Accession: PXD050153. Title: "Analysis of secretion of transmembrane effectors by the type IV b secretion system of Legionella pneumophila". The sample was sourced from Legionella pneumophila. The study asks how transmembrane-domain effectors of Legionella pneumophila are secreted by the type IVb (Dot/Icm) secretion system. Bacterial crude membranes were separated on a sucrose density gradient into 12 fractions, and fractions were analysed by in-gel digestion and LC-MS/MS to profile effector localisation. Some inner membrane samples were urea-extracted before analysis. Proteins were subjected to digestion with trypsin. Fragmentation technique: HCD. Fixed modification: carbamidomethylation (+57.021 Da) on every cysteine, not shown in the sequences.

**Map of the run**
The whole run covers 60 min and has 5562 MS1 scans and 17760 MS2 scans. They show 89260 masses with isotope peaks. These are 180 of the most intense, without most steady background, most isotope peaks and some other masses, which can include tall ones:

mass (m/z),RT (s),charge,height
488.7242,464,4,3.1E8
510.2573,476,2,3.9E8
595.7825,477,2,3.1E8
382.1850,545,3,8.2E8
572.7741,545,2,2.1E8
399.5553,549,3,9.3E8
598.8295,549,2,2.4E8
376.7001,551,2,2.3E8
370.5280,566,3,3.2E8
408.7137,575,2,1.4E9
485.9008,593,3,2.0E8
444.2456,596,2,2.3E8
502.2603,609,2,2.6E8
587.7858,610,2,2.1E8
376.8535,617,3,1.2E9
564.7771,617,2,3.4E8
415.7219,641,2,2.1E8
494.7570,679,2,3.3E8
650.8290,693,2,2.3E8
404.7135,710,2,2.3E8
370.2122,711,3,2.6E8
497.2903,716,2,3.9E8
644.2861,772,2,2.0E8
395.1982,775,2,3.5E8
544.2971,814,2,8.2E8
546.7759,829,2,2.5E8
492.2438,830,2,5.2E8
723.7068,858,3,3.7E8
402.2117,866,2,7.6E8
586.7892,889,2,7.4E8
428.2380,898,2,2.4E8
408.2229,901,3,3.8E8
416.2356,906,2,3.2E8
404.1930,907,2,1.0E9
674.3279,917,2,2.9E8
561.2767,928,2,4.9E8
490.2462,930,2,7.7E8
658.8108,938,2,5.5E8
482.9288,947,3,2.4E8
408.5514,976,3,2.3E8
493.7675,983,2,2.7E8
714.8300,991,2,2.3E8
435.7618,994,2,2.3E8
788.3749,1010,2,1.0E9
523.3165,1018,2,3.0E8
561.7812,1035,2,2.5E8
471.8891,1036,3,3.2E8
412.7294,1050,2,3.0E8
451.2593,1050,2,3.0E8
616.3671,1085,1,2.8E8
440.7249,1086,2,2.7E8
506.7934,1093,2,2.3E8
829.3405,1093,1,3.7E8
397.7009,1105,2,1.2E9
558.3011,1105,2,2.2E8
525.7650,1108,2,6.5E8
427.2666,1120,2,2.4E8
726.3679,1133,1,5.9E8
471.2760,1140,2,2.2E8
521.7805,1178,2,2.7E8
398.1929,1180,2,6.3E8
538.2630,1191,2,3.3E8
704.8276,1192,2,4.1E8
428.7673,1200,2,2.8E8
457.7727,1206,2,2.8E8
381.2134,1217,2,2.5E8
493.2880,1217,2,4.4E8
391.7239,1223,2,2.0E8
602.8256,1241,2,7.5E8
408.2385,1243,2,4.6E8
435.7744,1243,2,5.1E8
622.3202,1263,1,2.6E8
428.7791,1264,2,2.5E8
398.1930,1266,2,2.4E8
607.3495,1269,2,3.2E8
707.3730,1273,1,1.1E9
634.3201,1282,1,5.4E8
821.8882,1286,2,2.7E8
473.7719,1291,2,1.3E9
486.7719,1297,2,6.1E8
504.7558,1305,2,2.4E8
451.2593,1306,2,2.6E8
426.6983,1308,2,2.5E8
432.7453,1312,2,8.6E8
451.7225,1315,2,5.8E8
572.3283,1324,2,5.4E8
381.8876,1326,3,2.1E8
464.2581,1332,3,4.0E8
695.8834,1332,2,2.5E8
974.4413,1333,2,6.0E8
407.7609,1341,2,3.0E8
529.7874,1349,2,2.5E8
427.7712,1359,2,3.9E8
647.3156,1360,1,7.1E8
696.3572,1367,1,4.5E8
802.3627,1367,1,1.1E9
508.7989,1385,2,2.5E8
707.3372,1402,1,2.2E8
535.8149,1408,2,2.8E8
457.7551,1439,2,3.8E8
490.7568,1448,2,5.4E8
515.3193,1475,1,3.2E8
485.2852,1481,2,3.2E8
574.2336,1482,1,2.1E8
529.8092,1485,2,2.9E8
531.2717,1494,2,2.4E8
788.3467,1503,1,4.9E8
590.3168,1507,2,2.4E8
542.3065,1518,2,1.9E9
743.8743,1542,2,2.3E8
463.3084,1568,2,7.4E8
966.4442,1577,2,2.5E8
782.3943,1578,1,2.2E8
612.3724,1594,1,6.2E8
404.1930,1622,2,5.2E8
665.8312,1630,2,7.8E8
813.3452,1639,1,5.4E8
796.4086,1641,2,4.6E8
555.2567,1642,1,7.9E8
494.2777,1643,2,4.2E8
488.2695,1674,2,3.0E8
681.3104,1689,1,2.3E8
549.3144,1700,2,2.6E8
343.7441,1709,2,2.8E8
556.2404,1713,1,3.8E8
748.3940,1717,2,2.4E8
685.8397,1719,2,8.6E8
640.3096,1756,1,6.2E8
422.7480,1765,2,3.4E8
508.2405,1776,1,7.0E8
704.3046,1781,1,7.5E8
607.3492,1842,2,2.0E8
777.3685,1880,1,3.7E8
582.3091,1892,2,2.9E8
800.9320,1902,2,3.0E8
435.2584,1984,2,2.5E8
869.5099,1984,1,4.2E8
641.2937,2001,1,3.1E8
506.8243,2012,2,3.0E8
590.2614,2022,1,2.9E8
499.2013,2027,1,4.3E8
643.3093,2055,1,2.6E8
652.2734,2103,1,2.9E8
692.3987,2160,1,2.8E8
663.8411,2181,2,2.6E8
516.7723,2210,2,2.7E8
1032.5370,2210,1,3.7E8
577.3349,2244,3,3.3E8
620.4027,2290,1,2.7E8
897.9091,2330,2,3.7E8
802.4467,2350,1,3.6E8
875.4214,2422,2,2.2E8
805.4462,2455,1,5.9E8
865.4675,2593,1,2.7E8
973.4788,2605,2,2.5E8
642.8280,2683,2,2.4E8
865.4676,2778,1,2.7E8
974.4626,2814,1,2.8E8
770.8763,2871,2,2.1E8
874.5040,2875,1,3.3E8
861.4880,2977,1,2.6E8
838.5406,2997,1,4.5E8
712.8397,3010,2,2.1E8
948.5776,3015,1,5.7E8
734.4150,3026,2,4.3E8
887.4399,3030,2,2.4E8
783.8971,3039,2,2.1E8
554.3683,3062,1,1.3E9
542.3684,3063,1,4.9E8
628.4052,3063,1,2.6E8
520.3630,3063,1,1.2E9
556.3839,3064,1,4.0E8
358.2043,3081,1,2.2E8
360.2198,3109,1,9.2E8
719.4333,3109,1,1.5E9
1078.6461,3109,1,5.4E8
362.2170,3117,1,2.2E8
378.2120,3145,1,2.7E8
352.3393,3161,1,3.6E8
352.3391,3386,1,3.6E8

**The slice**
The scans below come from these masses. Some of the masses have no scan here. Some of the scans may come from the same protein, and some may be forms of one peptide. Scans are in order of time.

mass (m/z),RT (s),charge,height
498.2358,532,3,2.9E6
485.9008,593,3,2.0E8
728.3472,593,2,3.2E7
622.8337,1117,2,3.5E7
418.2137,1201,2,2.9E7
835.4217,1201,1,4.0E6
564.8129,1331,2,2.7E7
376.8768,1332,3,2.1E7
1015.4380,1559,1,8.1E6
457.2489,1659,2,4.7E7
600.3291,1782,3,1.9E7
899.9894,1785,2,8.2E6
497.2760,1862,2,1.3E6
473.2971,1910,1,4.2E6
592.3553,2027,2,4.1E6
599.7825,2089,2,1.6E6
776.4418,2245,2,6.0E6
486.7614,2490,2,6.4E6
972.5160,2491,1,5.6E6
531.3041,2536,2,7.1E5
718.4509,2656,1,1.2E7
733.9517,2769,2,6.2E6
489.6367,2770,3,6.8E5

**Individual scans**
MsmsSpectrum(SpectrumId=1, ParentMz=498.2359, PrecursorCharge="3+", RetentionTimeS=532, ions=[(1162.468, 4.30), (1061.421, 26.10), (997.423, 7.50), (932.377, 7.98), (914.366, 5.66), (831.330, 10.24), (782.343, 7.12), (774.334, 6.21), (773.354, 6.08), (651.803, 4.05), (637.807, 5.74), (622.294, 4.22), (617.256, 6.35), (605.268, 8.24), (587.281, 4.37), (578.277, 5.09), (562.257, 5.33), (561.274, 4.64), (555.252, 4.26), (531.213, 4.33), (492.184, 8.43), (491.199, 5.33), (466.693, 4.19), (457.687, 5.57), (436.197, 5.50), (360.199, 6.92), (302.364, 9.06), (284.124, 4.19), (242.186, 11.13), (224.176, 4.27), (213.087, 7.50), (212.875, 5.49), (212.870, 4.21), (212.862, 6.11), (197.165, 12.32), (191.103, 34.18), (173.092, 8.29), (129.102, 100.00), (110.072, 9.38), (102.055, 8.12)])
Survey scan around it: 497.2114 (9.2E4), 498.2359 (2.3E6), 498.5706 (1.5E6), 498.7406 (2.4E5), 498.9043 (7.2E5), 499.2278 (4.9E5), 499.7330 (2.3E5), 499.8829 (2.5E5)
Potential peptides:
1. QENHLPPDSN[Deamidated]GQR (0.50)
2. QENHLPPDSNGQR at M+1 (0.30)
3. KIPARDDM[Oxidation]ETETA (0.10)
Ion assignments (best match):
  110.072 imm(H)
  492.184 b4-NH3
  605.268 b5-NH3
  102.055 imm(E)
  360.199 y3
  774.334 y7
  436.197 y8++
  491.199 b4-H2O
  562.257 y5
  561.274 y10++
  622.294 b5

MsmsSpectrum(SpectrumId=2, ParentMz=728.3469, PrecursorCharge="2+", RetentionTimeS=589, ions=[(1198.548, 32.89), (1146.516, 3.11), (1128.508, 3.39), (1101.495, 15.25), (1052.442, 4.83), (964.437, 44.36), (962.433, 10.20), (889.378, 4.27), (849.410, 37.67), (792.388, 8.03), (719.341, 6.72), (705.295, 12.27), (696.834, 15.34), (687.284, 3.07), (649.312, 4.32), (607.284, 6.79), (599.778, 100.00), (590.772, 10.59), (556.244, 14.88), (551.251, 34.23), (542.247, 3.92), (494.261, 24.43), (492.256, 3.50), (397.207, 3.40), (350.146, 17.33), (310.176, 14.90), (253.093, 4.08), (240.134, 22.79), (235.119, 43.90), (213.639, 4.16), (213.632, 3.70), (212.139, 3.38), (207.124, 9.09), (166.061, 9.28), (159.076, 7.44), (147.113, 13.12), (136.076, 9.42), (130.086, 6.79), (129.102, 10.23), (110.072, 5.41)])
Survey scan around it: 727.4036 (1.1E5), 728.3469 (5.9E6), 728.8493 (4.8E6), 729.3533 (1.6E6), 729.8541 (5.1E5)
Potential peptides:
1. GTVPHDGPSNPSYK (0.99)
Ion assignments:
  599.778 y11++
  964.437 y9
  235.119 int. PH
  849.410 y8
  551.251 y10++
  1198.548 y11
  494.261 y4
  240.134 b3-H2O
  350.146 int. PHD
  1101.495 y10
  310.176 y2
  147.113 y1
  590.772 y11-H2O++
  129.102 y1-H2O
  962.433 b10
  136.076 imm(Y)
  207.124 int. PH-CO
  792.388 y7
  159.076 b2
  130.086 y1-NH3
  607.284 b6
  719.341 prec-H2O++
  110.072 imm(H)
  649.312 y12++
  253.093 int. HD
  542.247 y10-H2O++
  492.256 b5
  397.207 y3
  1128.508 b12-H2O
  1146.516 b12

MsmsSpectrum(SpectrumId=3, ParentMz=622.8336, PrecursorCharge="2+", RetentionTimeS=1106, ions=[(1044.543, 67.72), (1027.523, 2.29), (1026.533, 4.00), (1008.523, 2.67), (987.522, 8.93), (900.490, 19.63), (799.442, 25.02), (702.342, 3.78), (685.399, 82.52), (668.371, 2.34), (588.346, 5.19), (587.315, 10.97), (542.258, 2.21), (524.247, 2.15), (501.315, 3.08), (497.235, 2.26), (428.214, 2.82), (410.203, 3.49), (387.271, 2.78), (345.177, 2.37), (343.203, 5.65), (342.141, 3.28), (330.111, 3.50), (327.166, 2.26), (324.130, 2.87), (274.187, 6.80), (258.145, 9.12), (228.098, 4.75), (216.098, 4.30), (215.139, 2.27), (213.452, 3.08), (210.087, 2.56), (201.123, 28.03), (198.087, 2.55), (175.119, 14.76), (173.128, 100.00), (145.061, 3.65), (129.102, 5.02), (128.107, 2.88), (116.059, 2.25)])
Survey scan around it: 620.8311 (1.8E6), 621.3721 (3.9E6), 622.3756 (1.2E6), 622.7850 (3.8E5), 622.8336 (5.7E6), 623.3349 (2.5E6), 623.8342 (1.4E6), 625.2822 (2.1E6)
Potential peptides:
1. SIGSTNPSNIVR (0.99)
Ion assignments:
  173.128 a2
  685.399 y6
  1044.543 y10
  201.123 b2
  799.442 y7
  900.490 y8
  175.119 y1
  258.145 b3
  987.522 y9
  274.187 y2
  343.203 y6++
  588.346 y5
  216.098 int. TN
  1026.533 y10-H2O
  145.061 int. GS
  501.315 y4
  428.214 b5-H2O
  387.271 y3
  198.087 int. TN-H2O
  345.177 b4
  668.371 y6-NH3
  1027.523 y10-NH3
  327.166 b4-H2O
  542.258 b6-H2O

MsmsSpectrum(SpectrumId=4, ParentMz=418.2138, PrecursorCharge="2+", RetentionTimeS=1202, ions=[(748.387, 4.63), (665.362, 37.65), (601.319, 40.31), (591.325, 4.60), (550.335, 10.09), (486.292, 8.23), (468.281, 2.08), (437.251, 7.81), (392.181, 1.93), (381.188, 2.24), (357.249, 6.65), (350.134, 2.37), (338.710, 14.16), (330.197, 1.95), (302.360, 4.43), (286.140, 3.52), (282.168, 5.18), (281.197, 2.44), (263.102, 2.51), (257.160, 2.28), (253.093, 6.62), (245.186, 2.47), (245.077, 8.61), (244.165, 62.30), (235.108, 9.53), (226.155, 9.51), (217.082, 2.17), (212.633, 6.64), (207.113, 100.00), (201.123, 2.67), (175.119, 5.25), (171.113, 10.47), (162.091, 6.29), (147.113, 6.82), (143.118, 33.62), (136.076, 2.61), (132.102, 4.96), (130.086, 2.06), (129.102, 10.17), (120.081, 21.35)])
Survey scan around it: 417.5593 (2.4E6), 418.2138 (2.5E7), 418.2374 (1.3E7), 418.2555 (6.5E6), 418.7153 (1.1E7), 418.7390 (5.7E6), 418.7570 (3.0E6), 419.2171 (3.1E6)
Potential peptides:
1. SFDELPK (0.99)
Ion assignments:
  207.113 a2
  244.165 y2
  601.319 y5
  120.081 imm(F)
  129.102 y1-H2O
  235.108 b2
  226.155 y2-H2O
  245.077 int. DE
  486.292 y4
  147.113 y1
  357.249 y3
  748.387 y6
  263.102 int. FD
  350.134 b3
  217.082 int. DE-CO
  468.281 y4-H2O
  130.086 y1-NH3

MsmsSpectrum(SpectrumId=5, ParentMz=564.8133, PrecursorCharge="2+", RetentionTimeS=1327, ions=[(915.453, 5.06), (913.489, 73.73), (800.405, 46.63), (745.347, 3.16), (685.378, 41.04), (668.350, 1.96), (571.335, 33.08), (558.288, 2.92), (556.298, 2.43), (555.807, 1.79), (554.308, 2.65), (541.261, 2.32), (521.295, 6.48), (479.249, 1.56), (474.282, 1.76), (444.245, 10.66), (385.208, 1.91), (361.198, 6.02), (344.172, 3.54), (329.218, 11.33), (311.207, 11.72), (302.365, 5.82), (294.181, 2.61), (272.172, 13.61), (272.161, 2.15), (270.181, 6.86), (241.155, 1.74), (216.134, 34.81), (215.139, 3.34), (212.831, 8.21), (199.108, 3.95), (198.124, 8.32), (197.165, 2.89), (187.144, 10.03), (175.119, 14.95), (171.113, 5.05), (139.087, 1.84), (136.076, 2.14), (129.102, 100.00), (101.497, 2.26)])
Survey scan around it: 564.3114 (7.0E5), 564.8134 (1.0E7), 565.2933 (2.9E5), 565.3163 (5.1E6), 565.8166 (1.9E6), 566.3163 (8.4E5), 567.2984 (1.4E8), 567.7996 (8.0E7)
Potential peptides:
1. SKLDNPIWR (0.99)
Ion assignments:
  913.489 y7
  800.405 y6
  685.378 y5
  216.134 b2
  571.335 y4
  175.119 y1
  311.207 b3-H2O
  329.218 b3
  444.245 b4
  198.124 b2-H2O
  521.295 y8++
  361.198 y2
  199.108 b2-NH3
  344.172 y2-NH3
  558.288 b5
  554.308 y4-NH3
  556.298 prec-NH3++
  541.261 b5-NH3
  668.350 y5-NH3
  555.807 prec-H2O++
  474.282 y3

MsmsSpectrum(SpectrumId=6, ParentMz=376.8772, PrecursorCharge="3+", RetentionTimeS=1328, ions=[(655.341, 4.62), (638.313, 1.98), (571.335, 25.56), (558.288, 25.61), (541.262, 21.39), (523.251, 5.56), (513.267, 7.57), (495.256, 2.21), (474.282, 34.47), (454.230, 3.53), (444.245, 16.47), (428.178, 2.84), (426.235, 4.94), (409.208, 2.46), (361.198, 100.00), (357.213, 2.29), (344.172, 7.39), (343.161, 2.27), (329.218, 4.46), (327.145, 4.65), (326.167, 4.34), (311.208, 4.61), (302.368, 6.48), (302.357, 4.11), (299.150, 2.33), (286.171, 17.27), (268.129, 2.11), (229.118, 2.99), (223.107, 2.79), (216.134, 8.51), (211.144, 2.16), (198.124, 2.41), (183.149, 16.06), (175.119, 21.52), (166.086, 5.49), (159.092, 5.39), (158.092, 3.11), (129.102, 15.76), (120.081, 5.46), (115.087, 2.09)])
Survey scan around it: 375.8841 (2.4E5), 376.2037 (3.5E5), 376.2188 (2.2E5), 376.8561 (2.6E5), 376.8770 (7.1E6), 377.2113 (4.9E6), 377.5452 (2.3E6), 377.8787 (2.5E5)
Same neutral mass as scan 5, in a different charge state and at about the same time. Shared peaks include that scan's b2, b3, b4, b5, y1, y2, y3 and y4.
Potential peptides:
1. SKLDNPIWR (0.98)
Ion assignments:
  361.198 y2
  474.282 y3
  558.288 b5
  571.335 y4
  175.119 y1
  541.262 b5-NH3
  286.171 y4++
  444.245 b4
  183.149 int. PI-CO
  216.134 b2
  344.172 y2-NH3
  159.092 imm(W)
  426.235 b4-H2O
  655.341 b6
  311.208 b3-H2O
  329.218 b3
  158.092 y1-NH3
  229.118 int. LD
  198.124 b2-H2O
  357.213 int. KLD
  343.161 int. LDN
  211.144 int. PI
  638.313 b6-NH3

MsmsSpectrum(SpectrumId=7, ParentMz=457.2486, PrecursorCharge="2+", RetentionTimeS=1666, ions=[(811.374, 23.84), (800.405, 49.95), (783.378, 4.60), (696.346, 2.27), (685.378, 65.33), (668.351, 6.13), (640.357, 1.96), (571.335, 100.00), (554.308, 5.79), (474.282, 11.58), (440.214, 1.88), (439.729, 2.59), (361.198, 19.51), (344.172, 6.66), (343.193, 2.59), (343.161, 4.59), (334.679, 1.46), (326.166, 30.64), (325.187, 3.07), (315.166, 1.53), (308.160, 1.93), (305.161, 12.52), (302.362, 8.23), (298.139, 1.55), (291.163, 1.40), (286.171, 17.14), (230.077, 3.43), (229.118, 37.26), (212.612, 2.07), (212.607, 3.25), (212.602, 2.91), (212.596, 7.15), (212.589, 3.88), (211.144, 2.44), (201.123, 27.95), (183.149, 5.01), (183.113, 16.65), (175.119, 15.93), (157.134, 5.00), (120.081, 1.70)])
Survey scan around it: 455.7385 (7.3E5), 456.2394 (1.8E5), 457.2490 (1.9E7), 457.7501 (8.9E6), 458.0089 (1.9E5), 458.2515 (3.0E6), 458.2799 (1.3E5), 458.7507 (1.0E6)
Compared with scan 6, this peptide measures about 215.13 Da lighter. Recurring here: that scan's y1, y2, y3, y4 and y4++. Shifted by that mass: scan 6's b4 to 229.118 (b2 here), b5 to 343.161 (b3 here), b6 to 440.214 (b4 here).
Potential peptides:
1. LDNPIWR (0.99)
Ion assignments:
  571.335 y4
  685.378 y5
  800.405 y6
  229.118 b2
  201.123 a2
  361.198 y2
  286.171 y4++
  175.119 y1
  474.282 y3
  344.172 y2-NH3
  668.351 y5-NH3
  554.308 y4-NH3
  183.149 int. PI-CO
  783.378 y6-NH3
  343.161 b3
  230.077 int. DN
  325.187 int. NPI
  343.193 y5++
  211.144 int. PI
  440.214 b4
  315.166 a3
  334.679 y5-NH3++

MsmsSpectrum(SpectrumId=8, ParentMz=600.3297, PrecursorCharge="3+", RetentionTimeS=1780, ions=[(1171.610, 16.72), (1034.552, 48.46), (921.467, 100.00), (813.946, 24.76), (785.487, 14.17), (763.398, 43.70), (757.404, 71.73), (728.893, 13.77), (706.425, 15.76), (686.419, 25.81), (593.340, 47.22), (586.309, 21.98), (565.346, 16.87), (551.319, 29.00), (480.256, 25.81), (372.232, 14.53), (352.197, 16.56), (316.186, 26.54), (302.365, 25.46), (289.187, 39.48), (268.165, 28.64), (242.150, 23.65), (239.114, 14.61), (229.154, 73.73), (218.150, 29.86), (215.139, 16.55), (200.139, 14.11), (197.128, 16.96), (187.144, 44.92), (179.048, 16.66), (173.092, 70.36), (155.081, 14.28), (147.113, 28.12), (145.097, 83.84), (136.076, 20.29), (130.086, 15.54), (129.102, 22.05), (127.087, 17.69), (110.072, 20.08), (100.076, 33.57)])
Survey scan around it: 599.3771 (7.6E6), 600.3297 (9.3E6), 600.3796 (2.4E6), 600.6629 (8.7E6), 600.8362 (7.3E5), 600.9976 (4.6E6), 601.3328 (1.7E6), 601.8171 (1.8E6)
Potential peptides:
1. ATIGALTHIGTPDYVAAK (0.99)
Ion assignments:
  921.467 y9
  145.097 y3++
  757.404 y15++
  173.092 b2
  1034.552 y10
  187.144 int. TI-CO
  763.398 y7
  289.187 y3
  218.150 y2
  551.319 y5
  268.165 b3-H2O
  147.113 y1
  813.946 y16++
  242.150 int. IGA
  129.102 y1-H2O
  586.309 y11++
  136.076 imm(Y)
  110.072 imm(H)
  197.128 int. TI-H2O
  1171.610 y11
  352.197 int. LTH
  215.139 int. TI
  130.086 y1-NH3
  239.114 int. TH
  155.081 b2-H2O
  200.139 y2-H2O
  728.893 y14++

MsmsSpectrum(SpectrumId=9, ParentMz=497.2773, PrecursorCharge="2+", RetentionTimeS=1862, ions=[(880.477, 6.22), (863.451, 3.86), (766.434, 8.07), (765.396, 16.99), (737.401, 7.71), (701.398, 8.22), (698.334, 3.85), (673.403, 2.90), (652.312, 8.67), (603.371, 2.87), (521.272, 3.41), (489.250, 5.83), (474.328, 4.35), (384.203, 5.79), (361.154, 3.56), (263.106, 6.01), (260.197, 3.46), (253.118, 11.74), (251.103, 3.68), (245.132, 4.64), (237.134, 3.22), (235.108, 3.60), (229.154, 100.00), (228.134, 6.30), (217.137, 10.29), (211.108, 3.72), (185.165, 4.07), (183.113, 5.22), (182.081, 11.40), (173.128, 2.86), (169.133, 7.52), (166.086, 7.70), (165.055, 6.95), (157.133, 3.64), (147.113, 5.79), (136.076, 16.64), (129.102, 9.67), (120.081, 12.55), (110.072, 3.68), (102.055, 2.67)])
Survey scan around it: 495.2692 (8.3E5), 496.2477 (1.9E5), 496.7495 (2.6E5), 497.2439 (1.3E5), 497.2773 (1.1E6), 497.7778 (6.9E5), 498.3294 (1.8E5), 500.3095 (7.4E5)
Potential peptides:
1. KNM[Oxidation]VYIPL (0.40)
2. none of these (0.60)
Ion assignments:
  229.154 y2
  765.396 b6
  136.076 imm(Y)
  652.312 b5
  701.398 b6-CH4SO
  737.401 a6
  489.250 b4
  361.154 int. NM[Oxidation]V

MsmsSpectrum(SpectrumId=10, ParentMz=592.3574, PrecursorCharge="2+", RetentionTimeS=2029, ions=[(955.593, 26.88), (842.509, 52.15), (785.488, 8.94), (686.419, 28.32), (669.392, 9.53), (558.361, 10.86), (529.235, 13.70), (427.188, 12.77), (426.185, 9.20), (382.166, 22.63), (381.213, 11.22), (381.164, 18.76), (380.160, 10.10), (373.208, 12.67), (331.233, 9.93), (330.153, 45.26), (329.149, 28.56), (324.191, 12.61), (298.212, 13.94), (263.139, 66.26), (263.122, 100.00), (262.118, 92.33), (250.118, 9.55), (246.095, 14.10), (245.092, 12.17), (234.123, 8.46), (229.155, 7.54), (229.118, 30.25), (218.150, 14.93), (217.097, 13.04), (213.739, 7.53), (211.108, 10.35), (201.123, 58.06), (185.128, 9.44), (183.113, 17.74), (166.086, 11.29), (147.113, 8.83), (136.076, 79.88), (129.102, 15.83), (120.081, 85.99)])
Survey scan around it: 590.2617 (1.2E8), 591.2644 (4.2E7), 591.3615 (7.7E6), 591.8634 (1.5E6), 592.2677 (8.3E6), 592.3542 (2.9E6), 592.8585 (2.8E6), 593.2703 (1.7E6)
Potential peptides:
1. EVLGVQNILAK (0.99)
Ion assignments:
  201.123 a2
  842.509 y8
  229.118 b2
  686.419 y6
  955.593 y9
  129.102 y1-H2O
  218.150 y2
  298.212 int. ILA
  324.191 b3-H2O
  381.213 b4-H2O
  558.361 y5
  211.108 b2-H2O
  331.233 y3
  669.392 y6-NH3
  785.488 y7
  147.113 y1

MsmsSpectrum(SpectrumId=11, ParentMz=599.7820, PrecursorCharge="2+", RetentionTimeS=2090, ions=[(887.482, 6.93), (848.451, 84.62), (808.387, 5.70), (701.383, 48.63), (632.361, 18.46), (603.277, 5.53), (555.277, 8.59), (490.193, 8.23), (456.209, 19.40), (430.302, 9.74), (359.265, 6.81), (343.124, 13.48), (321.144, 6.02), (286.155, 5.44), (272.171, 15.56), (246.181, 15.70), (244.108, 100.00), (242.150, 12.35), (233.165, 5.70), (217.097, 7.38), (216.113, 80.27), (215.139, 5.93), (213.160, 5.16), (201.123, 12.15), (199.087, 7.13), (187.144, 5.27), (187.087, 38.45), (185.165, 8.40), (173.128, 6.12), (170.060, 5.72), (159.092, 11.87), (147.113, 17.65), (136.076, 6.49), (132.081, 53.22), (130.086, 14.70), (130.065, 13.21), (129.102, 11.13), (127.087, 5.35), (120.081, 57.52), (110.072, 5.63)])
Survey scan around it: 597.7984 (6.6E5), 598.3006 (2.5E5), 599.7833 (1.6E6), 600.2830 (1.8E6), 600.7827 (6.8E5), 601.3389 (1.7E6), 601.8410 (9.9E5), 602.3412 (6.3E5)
Potential peptides: not identified

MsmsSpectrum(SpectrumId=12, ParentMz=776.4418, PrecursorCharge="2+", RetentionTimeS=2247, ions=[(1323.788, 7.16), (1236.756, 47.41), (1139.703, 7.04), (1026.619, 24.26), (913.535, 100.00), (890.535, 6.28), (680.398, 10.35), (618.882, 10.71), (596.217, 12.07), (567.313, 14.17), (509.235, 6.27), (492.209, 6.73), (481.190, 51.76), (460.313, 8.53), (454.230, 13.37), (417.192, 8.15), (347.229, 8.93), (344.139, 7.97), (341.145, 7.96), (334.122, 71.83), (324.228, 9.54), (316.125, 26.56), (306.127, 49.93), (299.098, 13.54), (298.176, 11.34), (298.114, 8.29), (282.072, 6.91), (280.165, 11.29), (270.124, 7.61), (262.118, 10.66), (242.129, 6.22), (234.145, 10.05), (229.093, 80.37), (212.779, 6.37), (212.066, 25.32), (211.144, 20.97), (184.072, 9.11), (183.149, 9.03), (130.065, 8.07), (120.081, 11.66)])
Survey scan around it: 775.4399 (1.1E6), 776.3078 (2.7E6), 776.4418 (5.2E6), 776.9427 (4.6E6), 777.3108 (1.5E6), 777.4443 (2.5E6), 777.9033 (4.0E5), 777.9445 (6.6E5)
Potential peptides:
1. NNSPLLPNEIILSK (0.99)
Ion assignments:
  913.535 y8
  229.093 b2
  1236.756 y11
  316.125 b3
  212.066 b2-NH3
  1026.619 y9
  211.144 int. PL
  567.313 int. PNEII
  299.098 b3-NH3
  454.230 int. LPNE
  298.176 int. SPL
  280.165 int. SPL-H2O
  618.882 y11++
  680.398 int. PNEIIL
  234.145 y2
  324.228 int. PLL
  183.149 int. PL-CO
  347.229 y3
  460.313 y4
  298.114 b3-H2O
  341.145 int. PNE
  1323.788 y12
  1139.703 y10
  509.235 b5-NH3

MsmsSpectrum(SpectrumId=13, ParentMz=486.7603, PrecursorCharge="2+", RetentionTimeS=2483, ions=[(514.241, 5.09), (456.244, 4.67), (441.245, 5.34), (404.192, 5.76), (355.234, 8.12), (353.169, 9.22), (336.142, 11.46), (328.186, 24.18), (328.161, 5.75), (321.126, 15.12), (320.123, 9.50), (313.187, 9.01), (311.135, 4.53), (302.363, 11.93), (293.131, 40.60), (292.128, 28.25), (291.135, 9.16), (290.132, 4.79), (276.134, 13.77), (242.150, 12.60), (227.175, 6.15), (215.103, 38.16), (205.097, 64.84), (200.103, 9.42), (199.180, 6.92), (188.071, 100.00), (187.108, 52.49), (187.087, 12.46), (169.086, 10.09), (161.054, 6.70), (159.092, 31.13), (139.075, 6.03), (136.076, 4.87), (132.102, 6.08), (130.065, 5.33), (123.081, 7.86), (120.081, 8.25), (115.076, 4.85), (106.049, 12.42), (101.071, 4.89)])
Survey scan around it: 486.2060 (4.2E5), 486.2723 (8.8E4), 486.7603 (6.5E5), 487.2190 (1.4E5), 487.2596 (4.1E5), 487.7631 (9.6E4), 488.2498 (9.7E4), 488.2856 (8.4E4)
Potential peptides:
1. DVIIQAGAW (0.99)
Ion assignments:
  205.097 y1
  187.108 a2
  215.103 b2
  159.092 imm(W)
  328.186 b3
  276.134 y2
  187.087 y1-H2O
  200.103 int. AGA
  313.187 int. IQA
  355.234 int. IIQ
  404.192 y4
  328.161 int. QAGA
  101.071 imm(Q)

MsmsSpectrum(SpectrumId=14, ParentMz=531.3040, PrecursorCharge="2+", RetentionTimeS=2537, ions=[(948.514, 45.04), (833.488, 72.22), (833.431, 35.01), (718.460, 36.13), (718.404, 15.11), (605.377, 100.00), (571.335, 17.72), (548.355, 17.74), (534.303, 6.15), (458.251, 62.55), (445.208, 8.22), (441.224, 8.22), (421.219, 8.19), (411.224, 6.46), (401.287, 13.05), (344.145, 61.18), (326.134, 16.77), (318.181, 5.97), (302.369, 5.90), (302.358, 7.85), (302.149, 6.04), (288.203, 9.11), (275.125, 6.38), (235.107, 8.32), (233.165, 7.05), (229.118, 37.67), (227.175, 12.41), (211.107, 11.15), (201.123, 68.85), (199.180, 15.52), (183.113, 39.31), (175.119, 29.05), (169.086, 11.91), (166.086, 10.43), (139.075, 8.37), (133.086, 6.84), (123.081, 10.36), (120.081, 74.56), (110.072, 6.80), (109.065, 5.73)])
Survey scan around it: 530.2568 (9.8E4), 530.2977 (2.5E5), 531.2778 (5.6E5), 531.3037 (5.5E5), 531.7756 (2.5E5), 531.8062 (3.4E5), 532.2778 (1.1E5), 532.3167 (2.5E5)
Potential peptides:
1. LDDLGFILR (0.99)
Ion assignments:
  605.377 y5
  120.081 imm(F)
  833.488 y7
  201.123 a2
  344.145 b3
  948.514 y8
  229.118 b2
  718.460 y6
  175.119 y1
  548.355 y4
  326.134 b3-H2O
  199.180 int. IL-CO
  401.287 y3
  227.175 int. IL
  211.107 b2-H2O
  288.203 y2
  318.181 int. LGF

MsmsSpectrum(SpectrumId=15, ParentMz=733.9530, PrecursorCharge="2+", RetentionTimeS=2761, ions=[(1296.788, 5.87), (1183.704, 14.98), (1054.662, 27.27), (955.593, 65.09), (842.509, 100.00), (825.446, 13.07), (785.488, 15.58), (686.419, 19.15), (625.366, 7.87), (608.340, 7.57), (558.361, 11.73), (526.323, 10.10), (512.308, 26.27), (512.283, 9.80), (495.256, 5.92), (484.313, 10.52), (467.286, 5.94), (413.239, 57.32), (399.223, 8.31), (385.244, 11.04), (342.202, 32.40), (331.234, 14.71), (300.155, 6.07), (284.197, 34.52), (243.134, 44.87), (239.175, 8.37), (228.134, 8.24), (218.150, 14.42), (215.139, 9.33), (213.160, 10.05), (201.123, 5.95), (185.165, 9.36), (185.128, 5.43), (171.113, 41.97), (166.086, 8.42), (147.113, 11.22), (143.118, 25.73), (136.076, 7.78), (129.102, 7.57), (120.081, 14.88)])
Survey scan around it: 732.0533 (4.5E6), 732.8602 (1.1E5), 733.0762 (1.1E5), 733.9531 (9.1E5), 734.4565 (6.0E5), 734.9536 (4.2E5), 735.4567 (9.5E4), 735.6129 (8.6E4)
Relative to scan 10, the neutral mass is about 283.19 Da heavier. Shared peaks include scan 10's y1, y2, y3, y5, y6, y7, y8 and y9. Moved by the same mass: scan 10's b2 to 512.308 (b5 here).
Potential peptides:
1. AVLEVLGVQNILAK (0.99)
Ion assignments:
  842.509 y8
  955.593 y9
  413.239 b4
  243.134 int. LE
  171.113 b2
  284.197 b3
  342.202 int. VLE
  1054.662 y10
  512.308 b5
  143.118 a2
  686.419 y6
  785.488 y7
  1183.704 y11
  331.234 y3
  218.150 y2
  558.361 y5
  147.113 y1
  385.244 a4
  484.313 a5
  213.160 int. VL
  185.165 int. VL-CO
  215.139 int. LE-CO
  399.223 int. EVLG
  228.134 int. VQ
  129.102 y1-H2O
  201.123 y2-NH3
  1296.788 y12
  185.128 int. LA

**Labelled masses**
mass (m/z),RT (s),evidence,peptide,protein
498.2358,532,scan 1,QENHLPPDSN[Deamidated]GQR (uncertain),lprN
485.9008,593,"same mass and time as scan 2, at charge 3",GTVPHDGPSNPSYK,cydB
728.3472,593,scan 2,GTVPHDGPSNPSYK,cydB
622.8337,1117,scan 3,SIGSTNPSNIVR,rpsE
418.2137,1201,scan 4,SFDELPK,rpsE
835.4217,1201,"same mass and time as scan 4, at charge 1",SFDELPK,rpsE
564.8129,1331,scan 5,SKLDNPIWR,cydB
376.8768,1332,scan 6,SKLDNPIWR,cydB
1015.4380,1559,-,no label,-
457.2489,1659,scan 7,LDNPIWR,cydB
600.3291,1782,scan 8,ATIGALTHIGTPDYVAAK,rpsE
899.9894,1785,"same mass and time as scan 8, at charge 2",ATIGALTHIGTPDYVAAK,rpsE
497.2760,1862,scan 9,KNM[Oxidation]VYIPL (only a guess),"rpsE, if the peptide is right"
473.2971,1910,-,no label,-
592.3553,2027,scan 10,EVLGVQNILAK,rpsE
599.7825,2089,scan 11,no label,-
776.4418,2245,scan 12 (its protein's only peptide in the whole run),NNSPLLPNEIILSK,Uncharacterized protein (A0AAN5PGM4) (rests on one peptide)
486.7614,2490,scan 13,DVIIQAGAW,cydB
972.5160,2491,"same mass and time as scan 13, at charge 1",DVIIQAGAW,cydB
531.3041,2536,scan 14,LDDLGFILR,DUF808 domain-containing protein (A0AAN5PHL3)
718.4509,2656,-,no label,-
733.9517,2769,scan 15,AVLEVLGVQNILAK,rpsE
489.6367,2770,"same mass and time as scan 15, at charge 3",AVLEVLGVQNILAK,rpsE

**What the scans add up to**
- Scans 2, 5, 6, 7 and 13: 4 peptides of Cytochrome d ubiquinol oxidase subunit II (cydB, A0AAN5PHH7). These scans cover residues 109-117 and 234-256 of its 378 residues.
- Scans 3, 4, 8, 10 and 15: 5 peptides of Small ribosomal subunit protein uS5 (rpsE, Q5ZYM6). These scans cover residues 2-8 and 114-157 of its 168 residues. Scan 9 may belong here too.